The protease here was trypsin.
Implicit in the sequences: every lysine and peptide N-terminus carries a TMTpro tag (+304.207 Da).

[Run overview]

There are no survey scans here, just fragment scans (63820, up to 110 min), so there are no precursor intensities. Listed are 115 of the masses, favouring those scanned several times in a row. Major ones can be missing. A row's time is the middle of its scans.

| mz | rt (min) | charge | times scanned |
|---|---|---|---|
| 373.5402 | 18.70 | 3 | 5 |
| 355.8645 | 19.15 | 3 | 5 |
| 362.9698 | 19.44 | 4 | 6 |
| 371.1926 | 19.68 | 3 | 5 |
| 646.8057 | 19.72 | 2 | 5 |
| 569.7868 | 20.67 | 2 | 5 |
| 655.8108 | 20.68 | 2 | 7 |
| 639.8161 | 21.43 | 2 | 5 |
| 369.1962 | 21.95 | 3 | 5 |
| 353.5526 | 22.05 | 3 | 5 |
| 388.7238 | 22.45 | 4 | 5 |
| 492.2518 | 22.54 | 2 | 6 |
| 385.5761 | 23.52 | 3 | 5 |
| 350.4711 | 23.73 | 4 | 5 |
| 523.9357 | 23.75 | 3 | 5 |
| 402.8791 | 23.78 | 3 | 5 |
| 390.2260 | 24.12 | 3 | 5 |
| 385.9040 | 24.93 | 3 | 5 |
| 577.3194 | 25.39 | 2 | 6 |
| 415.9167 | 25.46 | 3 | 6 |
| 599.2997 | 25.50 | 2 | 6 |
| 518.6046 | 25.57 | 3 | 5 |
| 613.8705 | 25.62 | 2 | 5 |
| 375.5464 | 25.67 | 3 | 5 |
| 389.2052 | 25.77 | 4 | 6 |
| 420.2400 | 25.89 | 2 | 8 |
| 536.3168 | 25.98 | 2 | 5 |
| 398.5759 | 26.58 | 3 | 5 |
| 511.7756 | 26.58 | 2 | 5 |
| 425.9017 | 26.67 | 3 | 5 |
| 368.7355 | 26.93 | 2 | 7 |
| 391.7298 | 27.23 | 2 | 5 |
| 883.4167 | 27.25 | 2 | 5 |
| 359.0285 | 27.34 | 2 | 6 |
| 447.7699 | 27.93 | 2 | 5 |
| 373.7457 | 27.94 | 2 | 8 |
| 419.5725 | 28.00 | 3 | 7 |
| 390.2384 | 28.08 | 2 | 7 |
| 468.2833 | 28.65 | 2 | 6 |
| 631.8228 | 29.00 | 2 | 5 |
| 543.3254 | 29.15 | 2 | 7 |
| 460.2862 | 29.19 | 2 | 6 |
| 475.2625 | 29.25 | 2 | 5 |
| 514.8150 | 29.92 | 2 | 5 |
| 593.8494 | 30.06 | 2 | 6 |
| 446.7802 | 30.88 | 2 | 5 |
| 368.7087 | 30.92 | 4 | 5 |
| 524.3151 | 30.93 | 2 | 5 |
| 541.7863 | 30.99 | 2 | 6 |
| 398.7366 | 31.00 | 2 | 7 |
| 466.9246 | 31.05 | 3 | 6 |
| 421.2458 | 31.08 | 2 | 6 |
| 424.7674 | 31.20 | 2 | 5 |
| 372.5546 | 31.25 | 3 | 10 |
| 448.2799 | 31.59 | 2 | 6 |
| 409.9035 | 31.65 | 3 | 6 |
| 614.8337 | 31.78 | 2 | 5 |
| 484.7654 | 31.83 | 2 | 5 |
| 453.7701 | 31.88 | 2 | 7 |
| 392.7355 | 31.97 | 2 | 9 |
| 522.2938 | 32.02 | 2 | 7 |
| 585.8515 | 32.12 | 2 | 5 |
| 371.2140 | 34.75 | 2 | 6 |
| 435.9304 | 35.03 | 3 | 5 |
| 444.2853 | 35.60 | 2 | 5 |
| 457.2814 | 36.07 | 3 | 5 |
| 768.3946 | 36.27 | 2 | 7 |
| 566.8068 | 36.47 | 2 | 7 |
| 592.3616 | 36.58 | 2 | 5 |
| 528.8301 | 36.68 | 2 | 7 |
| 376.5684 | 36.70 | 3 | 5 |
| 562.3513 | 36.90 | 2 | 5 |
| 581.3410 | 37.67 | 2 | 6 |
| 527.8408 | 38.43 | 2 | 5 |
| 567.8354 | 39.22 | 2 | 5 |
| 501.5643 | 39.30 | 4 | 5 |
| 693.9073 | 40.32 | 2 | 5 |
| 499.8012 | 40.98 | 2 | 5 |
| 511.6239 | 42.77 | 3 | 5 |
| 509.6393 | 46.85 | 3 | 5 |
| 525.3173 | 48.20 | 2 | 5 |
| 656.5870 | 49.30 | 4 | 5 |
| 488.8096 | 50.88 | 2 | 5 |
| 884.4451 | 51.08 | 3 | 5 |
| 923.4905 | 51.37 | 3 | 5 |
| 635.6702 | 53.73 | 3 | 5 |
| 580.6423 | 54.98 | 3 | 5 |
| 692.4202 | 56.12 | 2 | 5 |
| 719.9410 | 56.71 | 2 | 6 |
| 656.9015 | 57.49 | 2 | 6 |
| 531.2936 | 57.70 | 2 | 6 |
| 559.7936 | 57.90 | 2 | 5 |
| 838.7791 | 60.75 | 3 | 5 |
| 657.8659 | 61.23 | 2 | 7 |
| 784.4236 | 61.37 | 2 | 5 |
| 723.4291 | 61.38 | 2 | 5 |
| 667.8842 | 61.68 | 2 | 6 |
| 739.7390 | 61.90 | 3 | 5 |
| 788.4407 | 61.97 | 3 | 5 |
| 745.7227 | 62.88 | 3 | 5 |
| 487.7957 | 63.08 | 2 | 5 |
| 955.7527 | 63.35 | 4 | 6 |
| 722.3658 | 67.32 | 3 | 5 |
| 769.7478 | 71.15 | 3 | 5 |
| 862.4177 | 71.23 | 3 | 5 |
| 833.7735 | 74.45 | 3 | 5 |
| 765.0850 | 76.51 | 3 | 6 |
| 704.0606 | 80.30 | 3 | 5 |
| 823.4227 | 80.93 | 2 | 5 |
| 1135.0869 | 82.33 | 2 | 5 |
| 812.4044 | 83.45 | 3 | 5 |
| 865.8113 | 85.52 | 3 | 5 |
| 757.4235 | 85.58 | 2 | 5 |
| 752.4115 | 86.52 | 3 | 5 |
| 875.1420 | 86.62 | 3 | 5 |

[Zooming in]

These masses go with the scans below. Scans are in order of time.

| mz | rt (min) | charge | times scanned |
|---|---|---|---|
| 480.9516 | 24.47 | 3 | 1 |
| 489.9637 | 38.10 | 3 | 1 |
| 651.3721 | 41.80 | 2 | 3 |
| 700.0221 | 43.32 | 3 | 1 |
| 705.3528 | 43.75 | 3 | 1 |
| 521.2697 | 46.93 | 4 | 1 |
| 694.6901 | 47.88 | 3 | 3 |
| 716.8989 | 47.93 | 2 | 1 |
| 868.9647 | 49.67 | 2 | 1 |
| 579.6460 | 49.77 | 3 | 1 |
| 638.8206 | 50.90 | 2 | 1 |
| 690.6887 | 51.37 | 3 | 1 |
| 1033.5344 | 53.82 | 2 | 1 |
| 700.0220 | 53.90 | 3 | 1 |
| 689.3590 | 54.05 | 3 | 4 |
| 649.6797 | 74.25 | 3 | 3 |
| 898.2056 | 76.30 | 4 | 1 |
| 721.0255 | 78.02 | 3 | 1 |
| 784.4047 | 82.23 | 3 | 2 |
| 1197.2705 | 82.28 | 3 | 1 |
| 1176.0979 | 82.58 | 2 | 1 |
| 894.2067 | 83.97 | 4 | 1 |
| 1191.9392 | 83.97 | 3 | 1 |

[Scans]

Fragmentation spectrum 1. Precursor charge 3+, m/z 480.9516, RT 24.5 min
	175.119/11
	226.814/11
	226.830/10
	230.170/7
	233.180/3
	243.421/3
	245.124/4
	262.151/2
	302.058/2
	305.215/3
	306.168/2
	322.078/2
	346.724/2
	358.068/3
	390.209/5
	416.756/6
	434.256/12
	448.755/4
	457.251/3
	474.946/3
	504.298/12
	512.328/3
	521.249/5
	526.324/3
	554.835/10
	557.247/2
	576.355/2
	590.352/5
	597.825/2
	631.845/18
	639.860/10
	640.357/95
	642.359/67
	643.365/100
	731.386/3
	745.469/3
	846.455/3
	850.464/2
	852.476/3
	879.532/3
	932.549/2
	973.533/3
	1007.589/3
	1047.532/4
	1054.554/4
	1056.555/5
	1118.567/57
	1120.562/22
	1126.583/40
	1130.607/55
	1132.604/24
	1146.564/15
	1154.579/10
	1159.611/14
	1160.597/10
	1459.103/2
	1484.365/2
What each peak is:
y1 175.12
y2 262.15
y4 390.21
y6 879.53
y7 1007.59
y7++ 504.30
b1 434.26
b4++ 526.32
b5++ 554.84
b6++ 590.35
y2-NH3 245.12
parent-H2O+++ 474.95
whole tag 305.22
Candidate sequences:
1. EQGKGASR, probability 90%

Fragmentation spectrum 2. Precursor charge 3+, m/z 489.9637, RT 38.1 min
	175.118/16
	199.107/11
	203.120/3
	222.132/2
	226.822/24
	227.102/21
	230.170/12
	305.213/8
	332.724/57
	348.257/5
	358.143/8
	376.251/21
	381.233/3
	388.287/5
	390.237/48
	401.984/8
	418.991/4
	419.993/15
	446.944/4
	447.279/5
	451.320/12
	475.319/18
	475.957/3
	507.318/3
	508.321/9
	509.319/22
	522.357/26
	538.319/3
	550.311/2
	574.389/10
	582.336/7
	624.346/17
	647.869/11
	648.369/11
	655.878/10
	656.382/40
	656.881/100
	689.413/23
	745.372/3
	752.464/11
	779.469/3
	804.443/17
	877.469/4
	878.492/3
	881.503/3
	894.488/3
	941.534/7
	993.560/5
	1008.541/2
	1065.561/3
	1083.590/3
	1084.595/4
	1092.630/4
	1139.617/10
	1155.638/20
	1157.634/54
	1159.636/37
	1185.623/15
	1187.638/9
What each peak is:
y1 175.12
y3++ 332.72
y4 779.47
y4++ 390.24
y5 894.49
y6 993.56
y7 1092.63
b1 376.25
b2 475.32
b3 574.39
b4 689.41
b5 804.44
y4-H2O++ 381.23
y5-NH3 877.47
a1 348.26
whole tag 305.21
Candidate sequences:
1. AVVDDGKR, probability 99%

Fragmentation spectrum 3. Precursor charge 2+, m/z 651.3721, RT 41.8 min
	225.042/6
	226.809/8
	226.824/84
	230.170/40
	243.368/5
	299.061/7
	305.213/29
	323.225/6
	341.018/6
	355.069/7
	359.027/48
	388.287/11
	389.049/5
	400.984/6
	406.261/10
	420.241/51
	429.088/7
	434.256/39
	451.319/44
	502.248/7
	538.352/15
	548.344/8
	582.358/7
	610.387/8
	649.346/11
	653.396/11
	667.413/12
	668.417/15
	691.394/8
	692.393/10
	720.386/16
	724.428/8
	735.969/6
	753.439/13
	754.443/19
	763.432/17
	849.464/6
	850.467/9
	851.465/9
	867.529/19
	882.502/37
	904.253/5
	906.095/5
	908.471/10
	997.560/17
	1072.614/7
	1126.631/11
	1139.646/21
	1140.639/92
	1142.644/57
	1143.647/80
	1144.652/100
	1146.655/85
What each peak is:
y1 451.32
y2 582.36
y3 653.40
y4 724.43
y6 882.50
b1 420.24
b4 649.35
b5 720.39
a5 692.39
whole tag 305.21
Candidate sequences:
1. N(deam)GTAAMK, probability 99%

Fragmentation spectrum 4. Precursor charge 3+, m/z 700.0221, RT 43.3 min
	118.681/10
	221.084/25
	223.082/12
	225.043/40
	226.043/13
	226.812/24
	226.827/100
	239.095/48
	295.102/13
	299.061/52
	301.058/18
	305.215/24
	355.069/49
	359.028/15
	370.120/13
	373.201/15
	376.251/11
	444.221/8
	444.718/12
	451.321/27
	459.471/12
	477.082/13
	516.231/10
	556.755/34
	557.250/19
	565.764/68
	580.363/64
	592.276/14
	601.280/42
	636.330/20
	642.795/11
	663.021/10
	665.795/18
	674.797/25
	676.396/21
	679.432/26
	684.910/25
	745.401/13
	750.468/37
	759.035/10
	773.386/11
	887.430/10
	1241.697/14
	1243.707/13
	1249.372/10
What each peak is:
y1 451.32
y2 580.36
y3 679.43
y4 750.47
b2 636.33
b3 773.39
b4 887.43
b4++ 444.22
b6++ 565.76
b7++ 601.28
b8++ 674.80
b6-H2O++ 556.76
b6-NH3++ 557.25
b7-H2O++ 592.28
b8-H2O++ 665.80
a3 745.40
whole tag 305.22
Candidate sequences:
1. W(ox)EHNQDAM(ox)AVEK, probability 75%

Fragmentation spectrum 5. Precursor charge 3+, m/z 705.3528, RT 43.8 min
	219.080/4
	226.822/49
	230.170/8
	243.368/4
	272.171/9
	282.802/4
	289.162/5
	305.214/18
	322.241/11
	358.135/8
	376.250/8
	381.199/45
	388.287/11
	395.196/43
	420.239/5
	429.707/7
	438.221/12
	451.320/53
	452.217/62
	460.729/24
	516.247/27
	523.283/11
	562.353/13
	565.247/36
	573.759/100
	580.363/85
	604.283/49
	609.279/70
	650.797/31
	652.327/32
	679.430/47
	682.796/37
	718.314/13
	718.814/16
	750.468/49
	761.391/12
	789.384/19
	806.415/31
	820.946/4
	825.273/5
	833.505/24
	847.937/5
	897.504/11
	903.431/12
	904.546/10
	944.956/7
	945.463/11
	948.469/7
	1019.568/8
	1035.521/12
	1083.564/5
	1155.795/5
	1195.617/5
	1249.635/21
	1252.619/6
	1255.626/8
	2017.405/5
What each peak is:
y1 451.32
y2 580.36
y3 679.43
y4 750.47
y5 897.50
y7 1083.56
b1 523.28
b2 652.33
b3 789.38
b3++ 395.20
b4 903.43
b4++ 452.22
b5++ 516.25
b6++ 573.76
b7++ 609.28
b8++ 682.80
b9++ 718.31
y2-H2O 562.35
y5-CH4SO 833.51
y6-CH4SO 904.55
y7-CH4SO 1019.57
b6-NH3++ 565.25
a3 761.39
int AM(ox) 219.08
int NQD 358.14
whole tag 305.21
b9++ 13C 718.81
Candidate sequences:
1. W(diox)EHNQDAM(ox)AVEK, probability 90%

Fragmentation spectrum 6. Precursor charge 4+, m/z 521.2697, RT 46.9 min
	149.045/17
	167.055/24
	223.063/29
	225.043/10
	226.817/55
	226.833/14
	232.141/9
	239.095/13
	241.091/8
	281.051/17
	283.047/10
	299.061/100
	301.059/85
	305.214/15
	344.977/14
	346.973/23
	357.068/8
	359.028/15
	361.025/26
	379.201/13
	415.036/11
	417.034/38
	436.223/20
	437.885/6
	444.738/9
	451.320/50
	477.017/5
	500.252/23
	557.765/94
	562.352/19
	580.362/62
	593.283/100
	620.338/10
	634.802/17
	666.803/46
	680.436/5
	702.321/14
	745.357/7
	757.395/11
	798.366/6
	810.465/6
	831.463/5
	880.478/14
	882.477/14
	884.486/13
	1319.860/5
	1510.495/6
Compared with scan 5, this peptide measures about 31.99 Da lighter. The peaks in common include scan 5's y1 and y2. Moved by the same mass, divided by the ion's charge: scan 5's b2 to 620.34, b3 to 757.40, b3++ to 379.20, b4++ to 436.22, b5++ to 500.25.
What each peak is:
y1 451.32
y2 580.36
b2 620.34
b3 757.40
b3++ 379.20
b4++ 436.22
b5++ 500.25
b6++ 557.77
b7++ 593.28
b8++ 666.80
b9++ 702.32
y2-H2O 562.35
y5-NH3 880.48
whole tag 305.21
Candidate sequences:
1. WEHNQDAM(ox)AVEK, probability 99%

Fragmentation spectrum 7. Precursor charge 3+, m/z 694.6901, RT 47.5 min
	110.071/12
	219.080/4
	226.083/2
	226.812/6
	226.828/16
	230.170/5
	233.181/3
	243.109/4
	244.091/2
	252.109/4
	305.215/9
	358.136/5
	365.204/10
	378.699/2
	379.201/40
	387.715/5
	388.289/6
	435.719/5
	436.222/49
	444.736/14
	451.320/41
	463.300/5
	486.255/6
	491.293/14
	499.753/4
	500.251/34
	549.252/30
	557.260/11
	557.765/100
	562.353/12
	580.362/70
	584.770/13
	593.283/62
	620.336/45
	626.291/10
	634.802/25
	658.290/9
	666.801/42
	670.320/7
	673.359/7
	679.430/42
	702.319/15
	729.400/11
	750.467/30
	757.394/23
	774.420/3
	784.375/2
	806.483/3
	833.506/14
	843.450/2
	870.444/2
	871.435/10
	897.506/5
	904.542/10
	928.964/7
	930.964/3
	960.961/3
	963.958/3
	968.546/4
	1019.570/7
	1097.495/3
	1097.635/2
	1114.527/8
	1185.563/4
The same neutral mass as scan 6, at another charge. Recurring here: that scan's b4++, b5++, b6++, b7++, b8++, b9++, y1 and y2.
What each peak is:
y1 451.32
y2 580.36
y3 679.43
y4 750.47
y5 897.51
y6 968.55
b1 491.29
b2 620.34
b3 757.39
b3++ 379.20
b4 871.44
b4++ 436.22
b5++ 500.25
b6 1114.53
b6++ 557.77
b7 1185.56
b7++ 593.28
b8++ 666.80
b9++ 702.32
y2-H2O 562.35
y5-CH4SO 833.51
y6-CH4SO 904.54
y7-CH4SO 1019.57
b6-NH3 1097.50
b6-NH3++ 549.25
b7-NH3++ 584.77
b8-NH3++ 658.29
a1 463.30
a3 729.40
parent-CH4SO+++ 673.36
int AM(ox) 219.08
int NQ 243.11
int QD 244.09
int HN 252.11
int NQD 358.14
imm(H) 110.07
whole tag 305.22
Candidate sequences:
1. WEHNQDAM(ox)AVEK, probability 99%

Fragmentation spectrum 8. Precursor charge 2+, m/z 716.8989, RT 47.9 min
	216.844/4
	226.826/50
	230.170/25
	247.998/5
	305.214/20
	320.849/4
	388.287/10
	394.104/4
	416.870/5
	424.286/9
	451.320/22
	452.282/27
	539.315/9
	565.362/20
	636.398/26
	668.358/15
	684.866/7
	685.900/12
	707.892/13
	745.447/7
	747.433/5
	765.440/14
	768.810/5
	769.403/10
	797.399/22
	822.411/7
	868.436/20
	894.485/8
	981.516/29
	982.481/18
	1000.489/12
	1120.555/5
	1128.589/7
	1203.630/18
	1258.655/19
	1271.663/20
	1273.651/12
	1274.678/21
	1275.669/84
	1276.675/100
What each peak is:
y1 451.32
y2 565.36
y3 636.40
y4 765.44
y5 894.49
y6 981.52
b1 452.28
b2 539.32
b3 668.36
b4 797.40
b5 868.44
b6 982.48
y4-H2O 747.43
a1 424.29
a4 769.40
parent-H2O++ 707.89
whole tag 305.21
Candidate sequences:
1. FSEEANK, probability 99%

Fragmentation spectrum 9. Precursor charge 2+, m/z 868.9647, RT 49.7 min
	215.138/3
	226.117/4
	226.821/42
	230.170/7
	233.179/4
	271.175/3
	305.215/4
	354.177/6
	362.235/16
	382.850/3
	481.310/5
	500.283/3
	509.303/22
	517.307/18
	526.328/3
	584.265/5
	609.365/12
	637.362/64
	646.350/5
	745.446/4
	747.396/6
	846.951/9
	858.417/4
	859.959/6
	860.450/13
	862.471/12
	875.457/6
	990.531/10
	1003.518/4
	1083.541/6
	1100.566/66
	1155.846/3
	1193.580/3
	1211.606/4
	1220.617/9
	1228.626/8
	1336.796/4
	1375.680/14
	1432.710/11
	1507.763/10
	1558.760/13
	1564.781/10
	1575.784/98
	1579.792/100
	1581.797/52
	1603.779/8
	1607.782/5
What each peak is:
y4 517.31
y5 646.35
y6 747.40
y7 875.46
y8 1003.52
y9 1100.57
y10 1228.63
y11 1375.68
b1 362.24
b2 509.30
b3 637.36
b5 862.47
b6 990.53
b8 1220.62
y2-NH3 271.18
y4-NH3 500.28
y9-NH3 1083.54
y10-NH3 1211.61
b10-NH3 1432.71
a2 481.31
a3 609.37
parent-H2O++ 859.96
parent-NH3++ 860.45
int TL 215.14
int QP 226.12
int QPQ 354.18
int PQQTE 584.27
whole tag 305.22
Candidate sequences:
1. GFQPQQTEQTLR, probability 99%

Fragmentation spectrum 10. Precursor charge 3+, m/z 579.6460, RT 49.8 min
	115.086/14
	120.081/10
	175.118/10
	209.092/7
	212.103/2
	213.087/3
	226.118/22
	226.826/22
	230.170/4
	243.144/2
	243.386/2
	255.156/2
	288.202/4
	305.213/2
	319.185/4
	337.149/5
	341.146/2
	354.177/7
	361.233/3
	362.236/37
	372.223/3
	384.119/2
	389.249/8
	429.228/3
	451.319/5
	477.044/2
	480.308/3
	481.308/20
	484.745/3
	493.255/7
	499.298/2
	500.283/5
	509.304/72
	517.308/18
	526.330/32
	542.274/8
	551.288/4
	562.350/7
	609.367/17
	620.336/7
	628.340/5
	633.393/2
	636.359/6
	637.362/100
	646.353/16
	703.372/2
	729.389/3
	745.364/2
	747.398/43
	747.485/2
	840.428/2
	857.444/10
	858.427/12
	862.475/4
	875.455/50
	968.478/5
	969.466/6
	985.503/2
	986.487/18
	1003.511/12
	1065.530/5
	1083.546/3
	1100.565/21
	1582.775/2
The same neutral mass as scan 9, in a different charge state and at about the same time. Shared peaks include that scan's b3, b5, y4, y5, y6, y7, y8 and y9.
What each peak is:
y1 175.12
y2 288.20
y3 389.25
y4 517.31
y5 646.35
y6 747.40
y7 875.46
y8 1003.51
y9 1100.57
b1 362.24
b2 509.30
b3 637.36
b5 862.48
y3-NH3 372.22
y4-H2O 499.30
y4-NH3 500.28
y5-H2O 628.34
y6-H2O 729.39
y7-H2O 857.44
y7-NH3 858.43
y7-H2O++ 429.23
y8-H2O 985.50
y8-NH3 986.49
y8-H2O++ 493.26
y9-NH3 1083.55
y9-NH3++ 542.27
b3-NH3 620.34
a2 481.31
a3 609.37
int QP 226.12
int QPQ 354.18
imm(F) 120.08
whole tag 305.21
Candidate sequences:
1. GFQPQQTEQTLR, probability 99%

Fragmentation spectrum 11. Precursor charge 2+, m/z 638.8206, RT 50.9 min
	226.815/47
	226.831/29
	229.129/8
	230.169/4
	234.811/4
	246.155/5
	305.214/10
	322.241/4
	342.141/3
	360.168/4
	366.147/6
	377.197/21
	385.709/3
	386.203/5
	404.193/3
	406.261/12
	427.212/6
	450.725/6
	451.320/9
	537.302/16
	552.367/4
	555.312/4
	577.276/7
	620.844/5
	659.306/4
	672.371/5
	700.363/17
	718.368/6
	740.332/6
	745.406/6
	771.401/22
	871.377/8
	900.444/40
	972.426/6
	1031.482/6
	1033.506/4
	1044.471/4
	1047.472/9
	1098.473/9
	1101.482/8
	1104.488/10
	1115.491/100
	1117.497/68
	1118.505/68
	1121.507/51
What each peak is:
y2 246.16
y3 377.20
y5 577.28
y6 740.33
y7 871.38
b1 406.26
b2 537.30
b3 700.36
b4 771.40
b5 900.44
b6 1031.48
y2-NH3 229.13
y3-NH3 360.17
a3 672.37
int MYA 366.15
whole tag 305.21
Candidate sequences:
1. TMYAEMAR, probability 99%

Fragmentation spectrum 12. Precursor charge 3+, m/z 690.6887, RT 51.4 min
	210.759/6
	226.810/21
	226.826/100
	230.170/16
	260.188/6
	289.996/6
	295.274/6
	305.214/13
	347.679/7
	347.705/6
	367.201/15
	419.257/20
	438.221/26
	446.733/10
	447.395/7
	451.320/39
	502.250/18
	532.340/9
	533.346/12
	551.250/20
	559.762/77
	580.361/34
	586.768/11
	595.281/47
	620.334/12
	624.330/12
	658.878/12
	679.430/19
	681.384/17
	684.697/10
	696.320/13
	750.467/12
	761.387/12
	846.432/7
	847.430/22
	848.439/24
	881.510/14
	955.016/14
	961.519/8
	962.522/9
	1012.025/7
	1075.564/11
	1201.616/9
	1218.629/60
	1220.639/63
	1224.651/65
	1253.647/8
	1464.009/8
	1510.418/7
Relative to scan 7, this peptide measures about 12.00 Da lighter. The peaks in common include scan 7's y1, y2, y3 and y4. Shifted by that mass, divided by the ion's charge: scan 7's b9++ to 696.32.
What each peak is:
y1 451.32
y2 580.36
y3 679.43
y4 750.47
y5 881.51
b2 624.33
b3 761.39
b4++ 438.22
b5++ 502.25
b6++ 559.76
b7++ 595.28
b9++ 696.32
b6-NH3++ 551.25
b7-NH3++ 586.77
whole tag 305.21
Candidate sequences:
1. W(kyn)EHNQDAMAVEK, probability 85%

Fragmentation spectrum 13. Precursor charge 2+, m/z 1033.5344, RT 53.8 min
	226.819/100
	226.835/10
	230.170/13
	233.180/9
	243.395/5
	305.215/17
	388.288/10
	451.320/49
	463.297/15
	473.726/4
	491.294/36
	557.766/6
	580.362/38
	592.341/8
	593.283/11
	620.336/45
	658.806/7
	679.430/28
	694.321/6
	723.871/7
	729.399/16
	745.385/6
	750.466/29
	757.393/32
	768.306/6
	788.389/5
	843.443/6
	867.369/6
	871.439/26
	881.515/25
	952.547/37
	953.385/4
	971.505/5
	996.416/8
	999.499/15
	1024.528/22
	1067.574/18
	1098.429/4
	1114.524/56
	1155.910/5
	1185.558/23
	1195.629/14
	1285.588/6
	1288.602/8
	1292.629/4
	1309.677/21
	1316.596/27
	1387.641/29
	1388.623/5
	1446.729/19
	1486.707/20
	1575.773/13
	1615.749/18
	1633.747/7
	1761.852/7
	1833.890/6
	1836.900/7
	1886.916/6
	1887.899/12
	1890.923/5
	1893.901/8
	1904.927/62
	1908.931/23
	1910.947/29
Compared with scan 12, this peptide measures about 3.99 Da lighter. The peaks in common include scan 12's y1, y2, y3, y4 and y5. Shifted by that mass, divided by the ion's charge: that scan's b2 to 620.34, b3 to 757.39, b6++ to 557.77, b7++ to 593.28, b9++ to 694.32.
What each peak is:
y1 451.32
y2 580.36
y3 679.43
y4 750.47
y5 881.52
y6 952.55
y7 1067.57
y8 1195.63
y9 1309.68
y10 1446.73
y10++ 723.87
y11 1575.77
y11++ 788.39
b1 491.29
b2 620.34
b3 757.39
b4 871.44
b5 999.50
b6 1114.52
b6++ 557.77
b7 1185.56
b7++ 593.28
b8 1316.60
b8++ 658.81
b9 1387.64
b9++ 694.32
b10 1486.71
b11 1615.75
a1 463.30
a2 592.34
a3 729.40
a4 843.44
a5 971.51
a8 1288.60
parent-H2O++ 1024.53
whole tag 305.22
Candidate sequences:
1. WEHNQDAMAVEK, probability 99%

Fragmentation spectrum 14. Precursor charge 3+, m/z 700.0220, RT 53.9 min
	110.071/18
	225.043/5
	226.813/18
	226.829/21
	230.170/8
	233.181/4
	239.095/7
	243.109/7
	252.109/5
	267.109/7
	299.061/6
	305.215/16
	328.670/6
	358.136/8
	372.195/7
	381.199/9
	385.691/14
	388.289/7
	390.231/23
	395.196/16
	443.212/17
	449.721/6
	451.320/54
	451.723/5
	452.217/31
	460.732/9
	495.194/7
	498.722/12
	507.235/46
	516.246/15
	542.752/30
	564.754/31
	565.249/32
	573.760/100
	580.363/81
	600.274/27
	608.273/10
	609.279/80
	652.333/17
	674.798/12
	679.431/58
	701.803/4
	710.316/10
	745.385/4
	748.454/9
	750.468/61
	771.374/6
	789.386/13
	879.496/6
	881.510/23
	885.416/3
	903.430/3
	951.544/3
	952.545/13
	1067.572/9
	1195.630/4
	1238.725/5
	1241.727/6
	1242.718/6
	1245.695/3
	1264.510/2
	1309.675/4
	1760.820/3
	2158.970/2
Against scan 5, the neutral mass is about 15.99 Da lighter. Shared peaks include scan 5's b4++, b5++, b6++, b7++, y1, y2, y3 and y4. Shifted by that mass, divided by the ion's charge: scan 5's b8++ to 674.80, b9++ to 710.32, y5 to 881.51, y7 to 1067.57.
What each peak is:
y1 451.32
y2 580.36
y3 679.43
y4 750.47
y5 881.51
y6 952.55
y7 1067.57
y8 1195.63
y9 1309.68
b3 789.39
b3++ 395.20
b4 903.43
b4++ 452.22
b5++ 516.25
b6++ 573.76
b7++ 609.28
b8++ 674.80
b9++ 710.32
b3-H2O 771.37
b4-H2O 885.42
b4-H2O++ 443.21
b6-H2O++ 564.75
b6-NH3++ 565.25
b7-H2O++ 600.27
b9-NH3++ 701.80
int NQ 243.11
int HN 252.11
int EH 267.11
int NQD 358.14
int HNQD 495.19
imm(H) 110.07
whole tag 305.22
Candidate sequences:
1. W(diox)EHNQDAMAVEK, probability 90%

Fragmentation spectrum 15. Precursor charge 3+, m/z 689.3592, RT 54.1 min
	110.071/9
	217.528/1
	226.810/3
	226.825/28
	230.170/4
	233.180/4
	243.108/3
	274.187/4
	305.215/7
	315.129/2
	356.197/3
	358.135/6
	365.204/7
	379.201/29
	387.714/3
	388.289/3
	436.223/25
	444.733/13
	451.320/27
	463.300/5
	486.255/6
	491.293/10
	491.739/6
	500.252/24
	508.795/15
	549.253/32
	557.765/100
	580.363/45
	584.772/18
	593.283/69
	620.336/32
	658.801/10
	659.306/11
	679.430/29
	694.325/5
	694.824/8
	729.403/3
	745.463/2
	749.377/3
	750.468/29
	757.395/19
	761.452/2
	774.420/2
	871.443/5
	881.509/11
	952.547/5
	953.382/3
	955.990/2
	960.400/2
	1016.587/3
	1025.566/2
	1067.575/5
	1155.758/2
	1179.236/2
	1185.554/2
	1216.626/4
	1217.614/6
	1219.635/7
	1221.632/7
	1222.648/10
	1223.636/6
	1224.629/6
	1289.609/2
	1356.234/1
Same neutral mass as scan 13, at another charge and at about the same time. Recurring here: scan 13's b9++, y1, y2, y3, y4, y5, y6 and y7.
What each peak is:
y1 451.32
y2 580.36
y3 679.43
y4 750.47
y5 881.51
y6 952.55
y7 1067.58
b1 491.29
b2 620.34
b3 757.40
b3++ 379.20
b4 871.44
b4++ 436.22
b5++ 500.25
b6++ 557.77
b7 1185.55
b7++ 593.28
b8++ 658.80
b9++ 694.33
b5-NH3++ 491.74
b6-NH3++ 549.25
b7-NH3++ 584.77
a1 463.30
a3 729.40
int NQ 243.11
int QDA 315.13
int NQD 358.14
imm(H) 110.07
whole tag 305.22
b8++ 13C 659.31
b9++ 13C 694.82
Candidate sequences:
1. WEHNQDAMAVEK, probability 99%

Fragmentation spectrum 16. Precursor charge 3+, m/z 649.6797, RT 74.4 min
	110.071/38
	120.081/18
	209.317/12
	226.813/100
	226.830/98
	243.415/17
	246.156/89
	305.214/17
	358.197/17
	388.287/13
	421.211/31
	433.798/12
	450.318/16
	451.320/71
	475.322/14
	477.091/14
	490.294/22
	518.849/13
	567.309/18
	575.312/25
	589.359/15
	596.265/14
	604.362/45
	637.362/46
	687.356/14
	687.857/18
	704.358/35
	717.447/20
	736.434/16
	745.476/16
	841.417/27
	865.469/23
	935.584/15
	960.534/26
What each peak is:
y2 246.16
y5 575.31
y6 704.36
y7 841.42
y7++ 421.21
b2 475.32
b3 604.36
b4 717.45
imm(H) 110.07
imm(F) 120.08
whole tag 305.21
Candidate sequences:
1. GIELANGFHELTDAR, probability 99%

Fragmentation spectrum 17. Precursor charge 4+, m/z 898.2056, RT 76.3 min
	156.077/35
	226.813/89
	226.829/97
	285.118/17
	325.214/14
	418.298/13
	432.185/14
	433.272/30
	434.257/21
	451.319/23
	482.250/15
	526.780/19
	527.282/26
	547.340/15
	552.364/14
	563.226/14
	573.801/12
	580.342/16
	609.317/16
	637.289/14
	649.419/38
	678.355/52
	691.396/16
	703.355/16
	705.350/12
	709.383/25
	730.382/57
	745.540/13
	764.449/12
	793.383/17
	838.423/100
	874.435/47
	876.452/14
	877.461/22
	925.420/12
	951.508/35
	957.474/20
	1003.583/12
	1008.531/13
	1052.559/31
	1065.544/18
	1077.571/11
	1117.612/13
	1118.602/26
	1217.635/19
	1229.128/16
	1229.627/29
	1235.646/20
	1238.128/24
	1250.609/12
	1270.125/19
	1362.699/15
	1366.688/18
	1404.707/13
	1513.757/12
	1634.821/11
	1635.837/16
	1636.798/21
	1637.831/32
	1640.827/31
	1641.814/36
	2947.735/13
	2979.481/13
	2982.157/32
What each peak is:
y6 730.38
y8 874.44
b1 433.27
b2 580.34
b3 709.38
b4 838.42
b5 951.51
b6 1052.56
y9-CH4SO 957.47
Candidate sequences:
1. QFEEITPGMEKDDVLDLM(ox)GSPTQTQR, probability 60%
2. QFEEITPGM(ox)EKDDVLDLMGSPTQTQR, probability 25%
Too few site-determining ions to place the modification firmly.

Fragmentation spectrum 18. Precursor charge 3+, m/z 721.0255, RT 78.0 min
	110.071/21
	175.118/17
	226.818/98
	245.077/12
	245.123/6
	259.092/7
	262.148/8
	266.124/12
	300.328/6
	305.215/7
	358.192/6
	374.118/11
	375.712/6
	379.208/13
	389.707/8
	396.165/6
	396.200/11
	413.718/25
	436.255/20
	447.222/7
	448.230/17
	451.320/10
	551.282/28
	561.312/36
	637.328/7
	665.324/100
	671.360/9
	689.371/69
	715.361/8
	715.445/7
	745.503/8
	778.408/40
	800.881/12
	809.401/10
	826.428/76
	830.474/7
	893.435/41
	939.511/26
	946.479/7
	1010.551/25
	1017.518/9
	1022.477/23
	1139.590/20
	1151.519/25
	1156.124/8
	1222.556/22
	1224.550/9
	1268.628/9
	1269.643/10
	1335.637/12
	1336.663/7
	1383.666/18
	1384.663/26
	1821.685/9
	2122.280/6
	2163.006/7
What each peak is:
y1 175.12
y2 262.15
y3 448.23
y4 561.31
y5 689.37
y6 826.43
y6++ 413.72
y7 939.51
y8 1010.55
y9 1139.59
y10 1268.63
y11 1383.67
b1 436.26
b2 551.28
b3 665.32
b4 778.41
b5 893.44
b6 1022.48
b7 1151.52
b8 1222.56
b9 1335.64
b11++ 800.88
y2-NH3 245.12
y5-H2O 671.36
y6-NH3 809.40
a3 637.33
int DE 245.08
int EE 259.09
int HQ 266.12
int DEE 374.12
int LHQ 379.21
imm(H) 110.07
whole tag 305.22
y11 13C 1384.66
Candidate sequences:
1. MDNIDEEALHQIWSR, probability 99%

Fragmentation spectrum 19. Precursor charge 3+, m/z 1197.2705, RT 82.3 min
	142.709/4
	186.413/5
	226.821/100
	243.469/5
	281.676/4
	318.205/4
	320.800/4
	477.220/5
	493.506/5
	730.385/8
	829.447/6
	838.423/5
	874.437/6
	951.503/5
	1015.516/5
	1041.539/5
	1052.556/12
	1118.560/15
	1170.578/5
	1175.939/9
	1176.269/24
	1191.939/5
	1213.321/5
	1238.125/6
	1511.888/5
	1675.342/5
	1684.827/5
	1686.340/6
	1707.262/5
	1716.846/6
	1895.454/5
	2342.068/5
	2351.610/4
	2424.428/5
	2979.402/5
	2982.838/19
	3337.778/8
What each peak is:
y6 730.39
y8 874.44
y10 1118.56
b4 838.42
b5 951.50
b6 1052.56
b12++ 1015.52
parent-CH4SO+++ 1175.94
parent-CH4SO+++ 13C 1176.27
Candidate sequences:
1. QFEEITPGM(ox)EKDDVLDLMGSPTQTQR, probability 90%

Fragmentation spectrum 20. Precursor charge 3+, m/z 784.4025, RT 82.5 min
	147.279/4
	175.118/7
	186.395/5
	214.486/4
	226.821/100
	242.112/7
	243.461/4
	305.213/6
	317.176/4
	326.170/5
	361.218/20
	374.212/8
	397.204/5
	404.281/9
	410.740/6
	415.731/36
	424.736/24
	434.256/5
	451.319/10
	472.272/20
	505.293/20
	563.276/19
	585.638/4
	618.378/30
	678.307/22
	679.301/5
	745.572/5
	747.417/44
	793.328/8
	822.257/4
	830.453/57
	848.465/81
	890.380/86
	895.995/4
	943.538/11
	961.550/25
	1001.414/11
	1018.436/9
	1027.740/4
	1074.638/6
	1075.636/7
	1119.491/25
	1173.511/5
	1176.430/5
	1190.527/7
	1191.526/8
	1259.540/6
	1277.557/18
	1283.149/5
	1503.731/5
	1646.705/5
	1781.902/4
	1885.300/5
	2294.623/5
What each peak is:
y1 175.12
y3 361.22
y5 563.28
y6 678.31
y7 793.33
y8 890.38
y9 1018.44
y10 1119.49
y11 1190.53
y12 1277.56
y14 1503.73
b1 434.26
b2 505.29
b3 618.38
b4 747.42
b5 848.47
b6 961.55
b7 1074.64
y9-NH3 1001.41
y11-NH3 1173.51
y12-H2O 1259.54
b5-H2O 830.45
b6-H2O 943.54
whole tag 305.21
b7 13C 1075.64
y11 13C 1191.53
Candidate sequences:
1. EALETILSATQPDDSDSVR, probability 99%

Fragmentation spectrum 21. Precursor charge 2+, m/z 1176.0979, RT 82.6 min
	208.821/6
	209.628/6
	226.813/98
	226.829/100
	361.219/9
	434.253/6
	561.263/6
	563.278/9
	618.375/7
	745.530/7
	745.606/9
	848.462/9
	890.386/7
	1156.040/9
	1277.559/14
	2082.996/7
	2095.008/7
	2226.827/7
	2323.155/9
Same neutral mass as scan 20, at another charge and at about the same time. Shared peaks include scan 20's b1, b3, b5, y3, y5, y8 and y12.
What each peak is:
y3 361.22
y5 563.28
y8 890.39
y12 1277.56
b1 434.25
b3 618.38
b5 848.46
Candidate sequences:
1. EALETILSATQPDDSDSVR, probability 90%

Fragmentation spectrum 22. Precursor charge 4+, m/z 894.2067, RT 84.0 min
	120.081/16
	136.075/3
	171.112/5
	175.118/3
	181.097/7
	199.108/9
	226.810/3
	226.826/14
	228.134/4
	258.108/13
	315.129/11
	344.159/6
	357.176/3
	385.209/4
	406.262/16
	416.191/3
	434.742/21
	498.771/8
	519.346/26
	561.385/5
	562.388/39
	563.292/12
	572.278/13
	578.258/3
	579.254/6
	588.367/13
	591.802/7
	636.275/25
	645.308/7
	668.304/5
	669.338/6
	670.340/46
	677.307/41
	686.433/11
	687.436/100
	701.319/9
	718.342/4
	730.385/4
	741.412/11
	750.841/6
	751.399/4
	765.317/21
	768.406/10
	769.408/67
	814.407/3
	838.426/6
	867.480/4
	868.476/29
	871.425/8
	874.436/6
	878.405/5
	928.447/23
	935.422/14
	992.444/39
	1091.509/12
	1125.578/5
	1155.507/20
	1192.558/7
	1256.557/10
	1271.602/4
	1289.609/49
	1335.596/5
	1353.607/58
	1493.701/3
Relative to scan 19, the neutral mass is about 15.99 Da lighter. Shared peaks include that scan's b4, y6 and y8.
What each peak is:
y1 175.12
y6 730.39
y8 874.44
b4 838.43
y6-NH3++ 357.18
imm(F) 120.08
Candidate sequences:
1. QFEEITPGMEKDDVLDLMGSPTQTQR, probability 60%

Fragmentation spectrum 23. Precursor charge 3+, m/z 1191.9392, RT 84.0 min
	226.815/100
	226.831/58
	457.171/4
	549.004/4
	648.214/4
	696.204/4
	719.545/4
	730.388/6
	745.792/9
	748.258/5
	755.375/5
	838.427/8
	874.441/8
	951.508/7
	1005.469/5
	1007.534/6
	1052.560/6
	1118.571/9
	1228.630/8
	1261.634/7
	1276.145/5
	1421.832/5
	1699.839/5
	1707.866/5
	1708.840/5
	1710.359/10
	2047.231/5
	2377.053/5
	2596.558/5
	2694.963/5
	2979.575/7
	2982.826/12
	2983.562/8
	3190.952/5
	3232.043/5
Compared with scan 19, this peptide measures about 15.99 Da lighter. Shared peaks include that scan's b4, b5, b6, y6, y8 and y10. Moved by the same mass, divided by the ion's charge: that scan's b12++ to 1007.53.
What each peak is:
y6 730.39
y8 874.44
y9 1005.47
y10 1118.57
y20++ 1261.63
b4 838.43
b5 951.51
b6 1052.56
b12++ 1007.53
b16++ 1228.63
b17-H2O++ 1276.15
Candidate sequences:
1. QFEEITPGMEKDDVLDLMGSPTQTQR, probability 90%

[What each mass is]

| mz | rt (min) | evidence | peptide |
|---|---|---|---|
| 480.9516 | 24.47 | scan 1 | EQGKGASR |
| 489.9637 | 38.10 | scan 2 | AVVDDGKR |
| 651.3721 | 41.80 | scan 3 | N(deam)GTAAMK |
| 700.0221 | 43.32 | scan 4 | W(ox)EHNQDAM(ox)AVEK (uncertain) |
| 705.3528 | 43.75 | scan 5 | W(diox)EHNQDAM(ox)AVEK |
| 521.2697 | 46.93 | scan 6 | WEHNQDAM(ox)AVEK |
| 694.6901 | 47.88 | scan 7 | WEHNQDAM(ox)AVEK |
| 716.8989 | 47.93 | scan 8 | FSEEANK |
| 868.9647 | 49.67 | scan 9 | GFQPQQTEQTLR |
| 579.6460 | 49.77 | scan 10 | GFQPQQTEQTLR |
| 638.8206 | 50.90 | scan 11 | TMYAEMAR |
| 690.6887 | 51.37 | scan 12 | W(kyn)EHNQDAMAVEK |
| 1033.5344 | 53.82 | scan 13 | WEHNQDAMAVEK |
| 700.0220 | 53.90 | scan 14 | W(diox)EHNQDAMAVEK |
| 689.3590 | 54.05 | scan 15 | WEHNQDAMAVEK |
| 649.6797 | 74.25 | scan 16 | GIELANGFHELTDAR |
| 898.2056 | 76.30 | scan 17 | QFEEITPGMEKDDVLDLM(ox)GSPTQTQR (site uncertain) |
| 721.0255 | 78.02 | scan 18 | MDNIDEEALHQIWSR |
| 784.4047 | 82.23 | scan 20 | EALETILSATQPDDSDSVR |
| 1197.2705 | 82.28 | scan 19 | QFEEITPGM(ox)EKDDVLDLMGSPTQTQR |
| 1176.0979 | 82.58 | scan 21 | EALETILSATQPDDSDSVR |
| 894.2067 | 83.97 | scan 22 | QFEEITPGMEKDDVLDLMGSPTQTQR (uncertain) |
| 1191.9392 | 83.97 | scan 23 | QFEEITPGMEKDDVLDLMGSPTQTQR |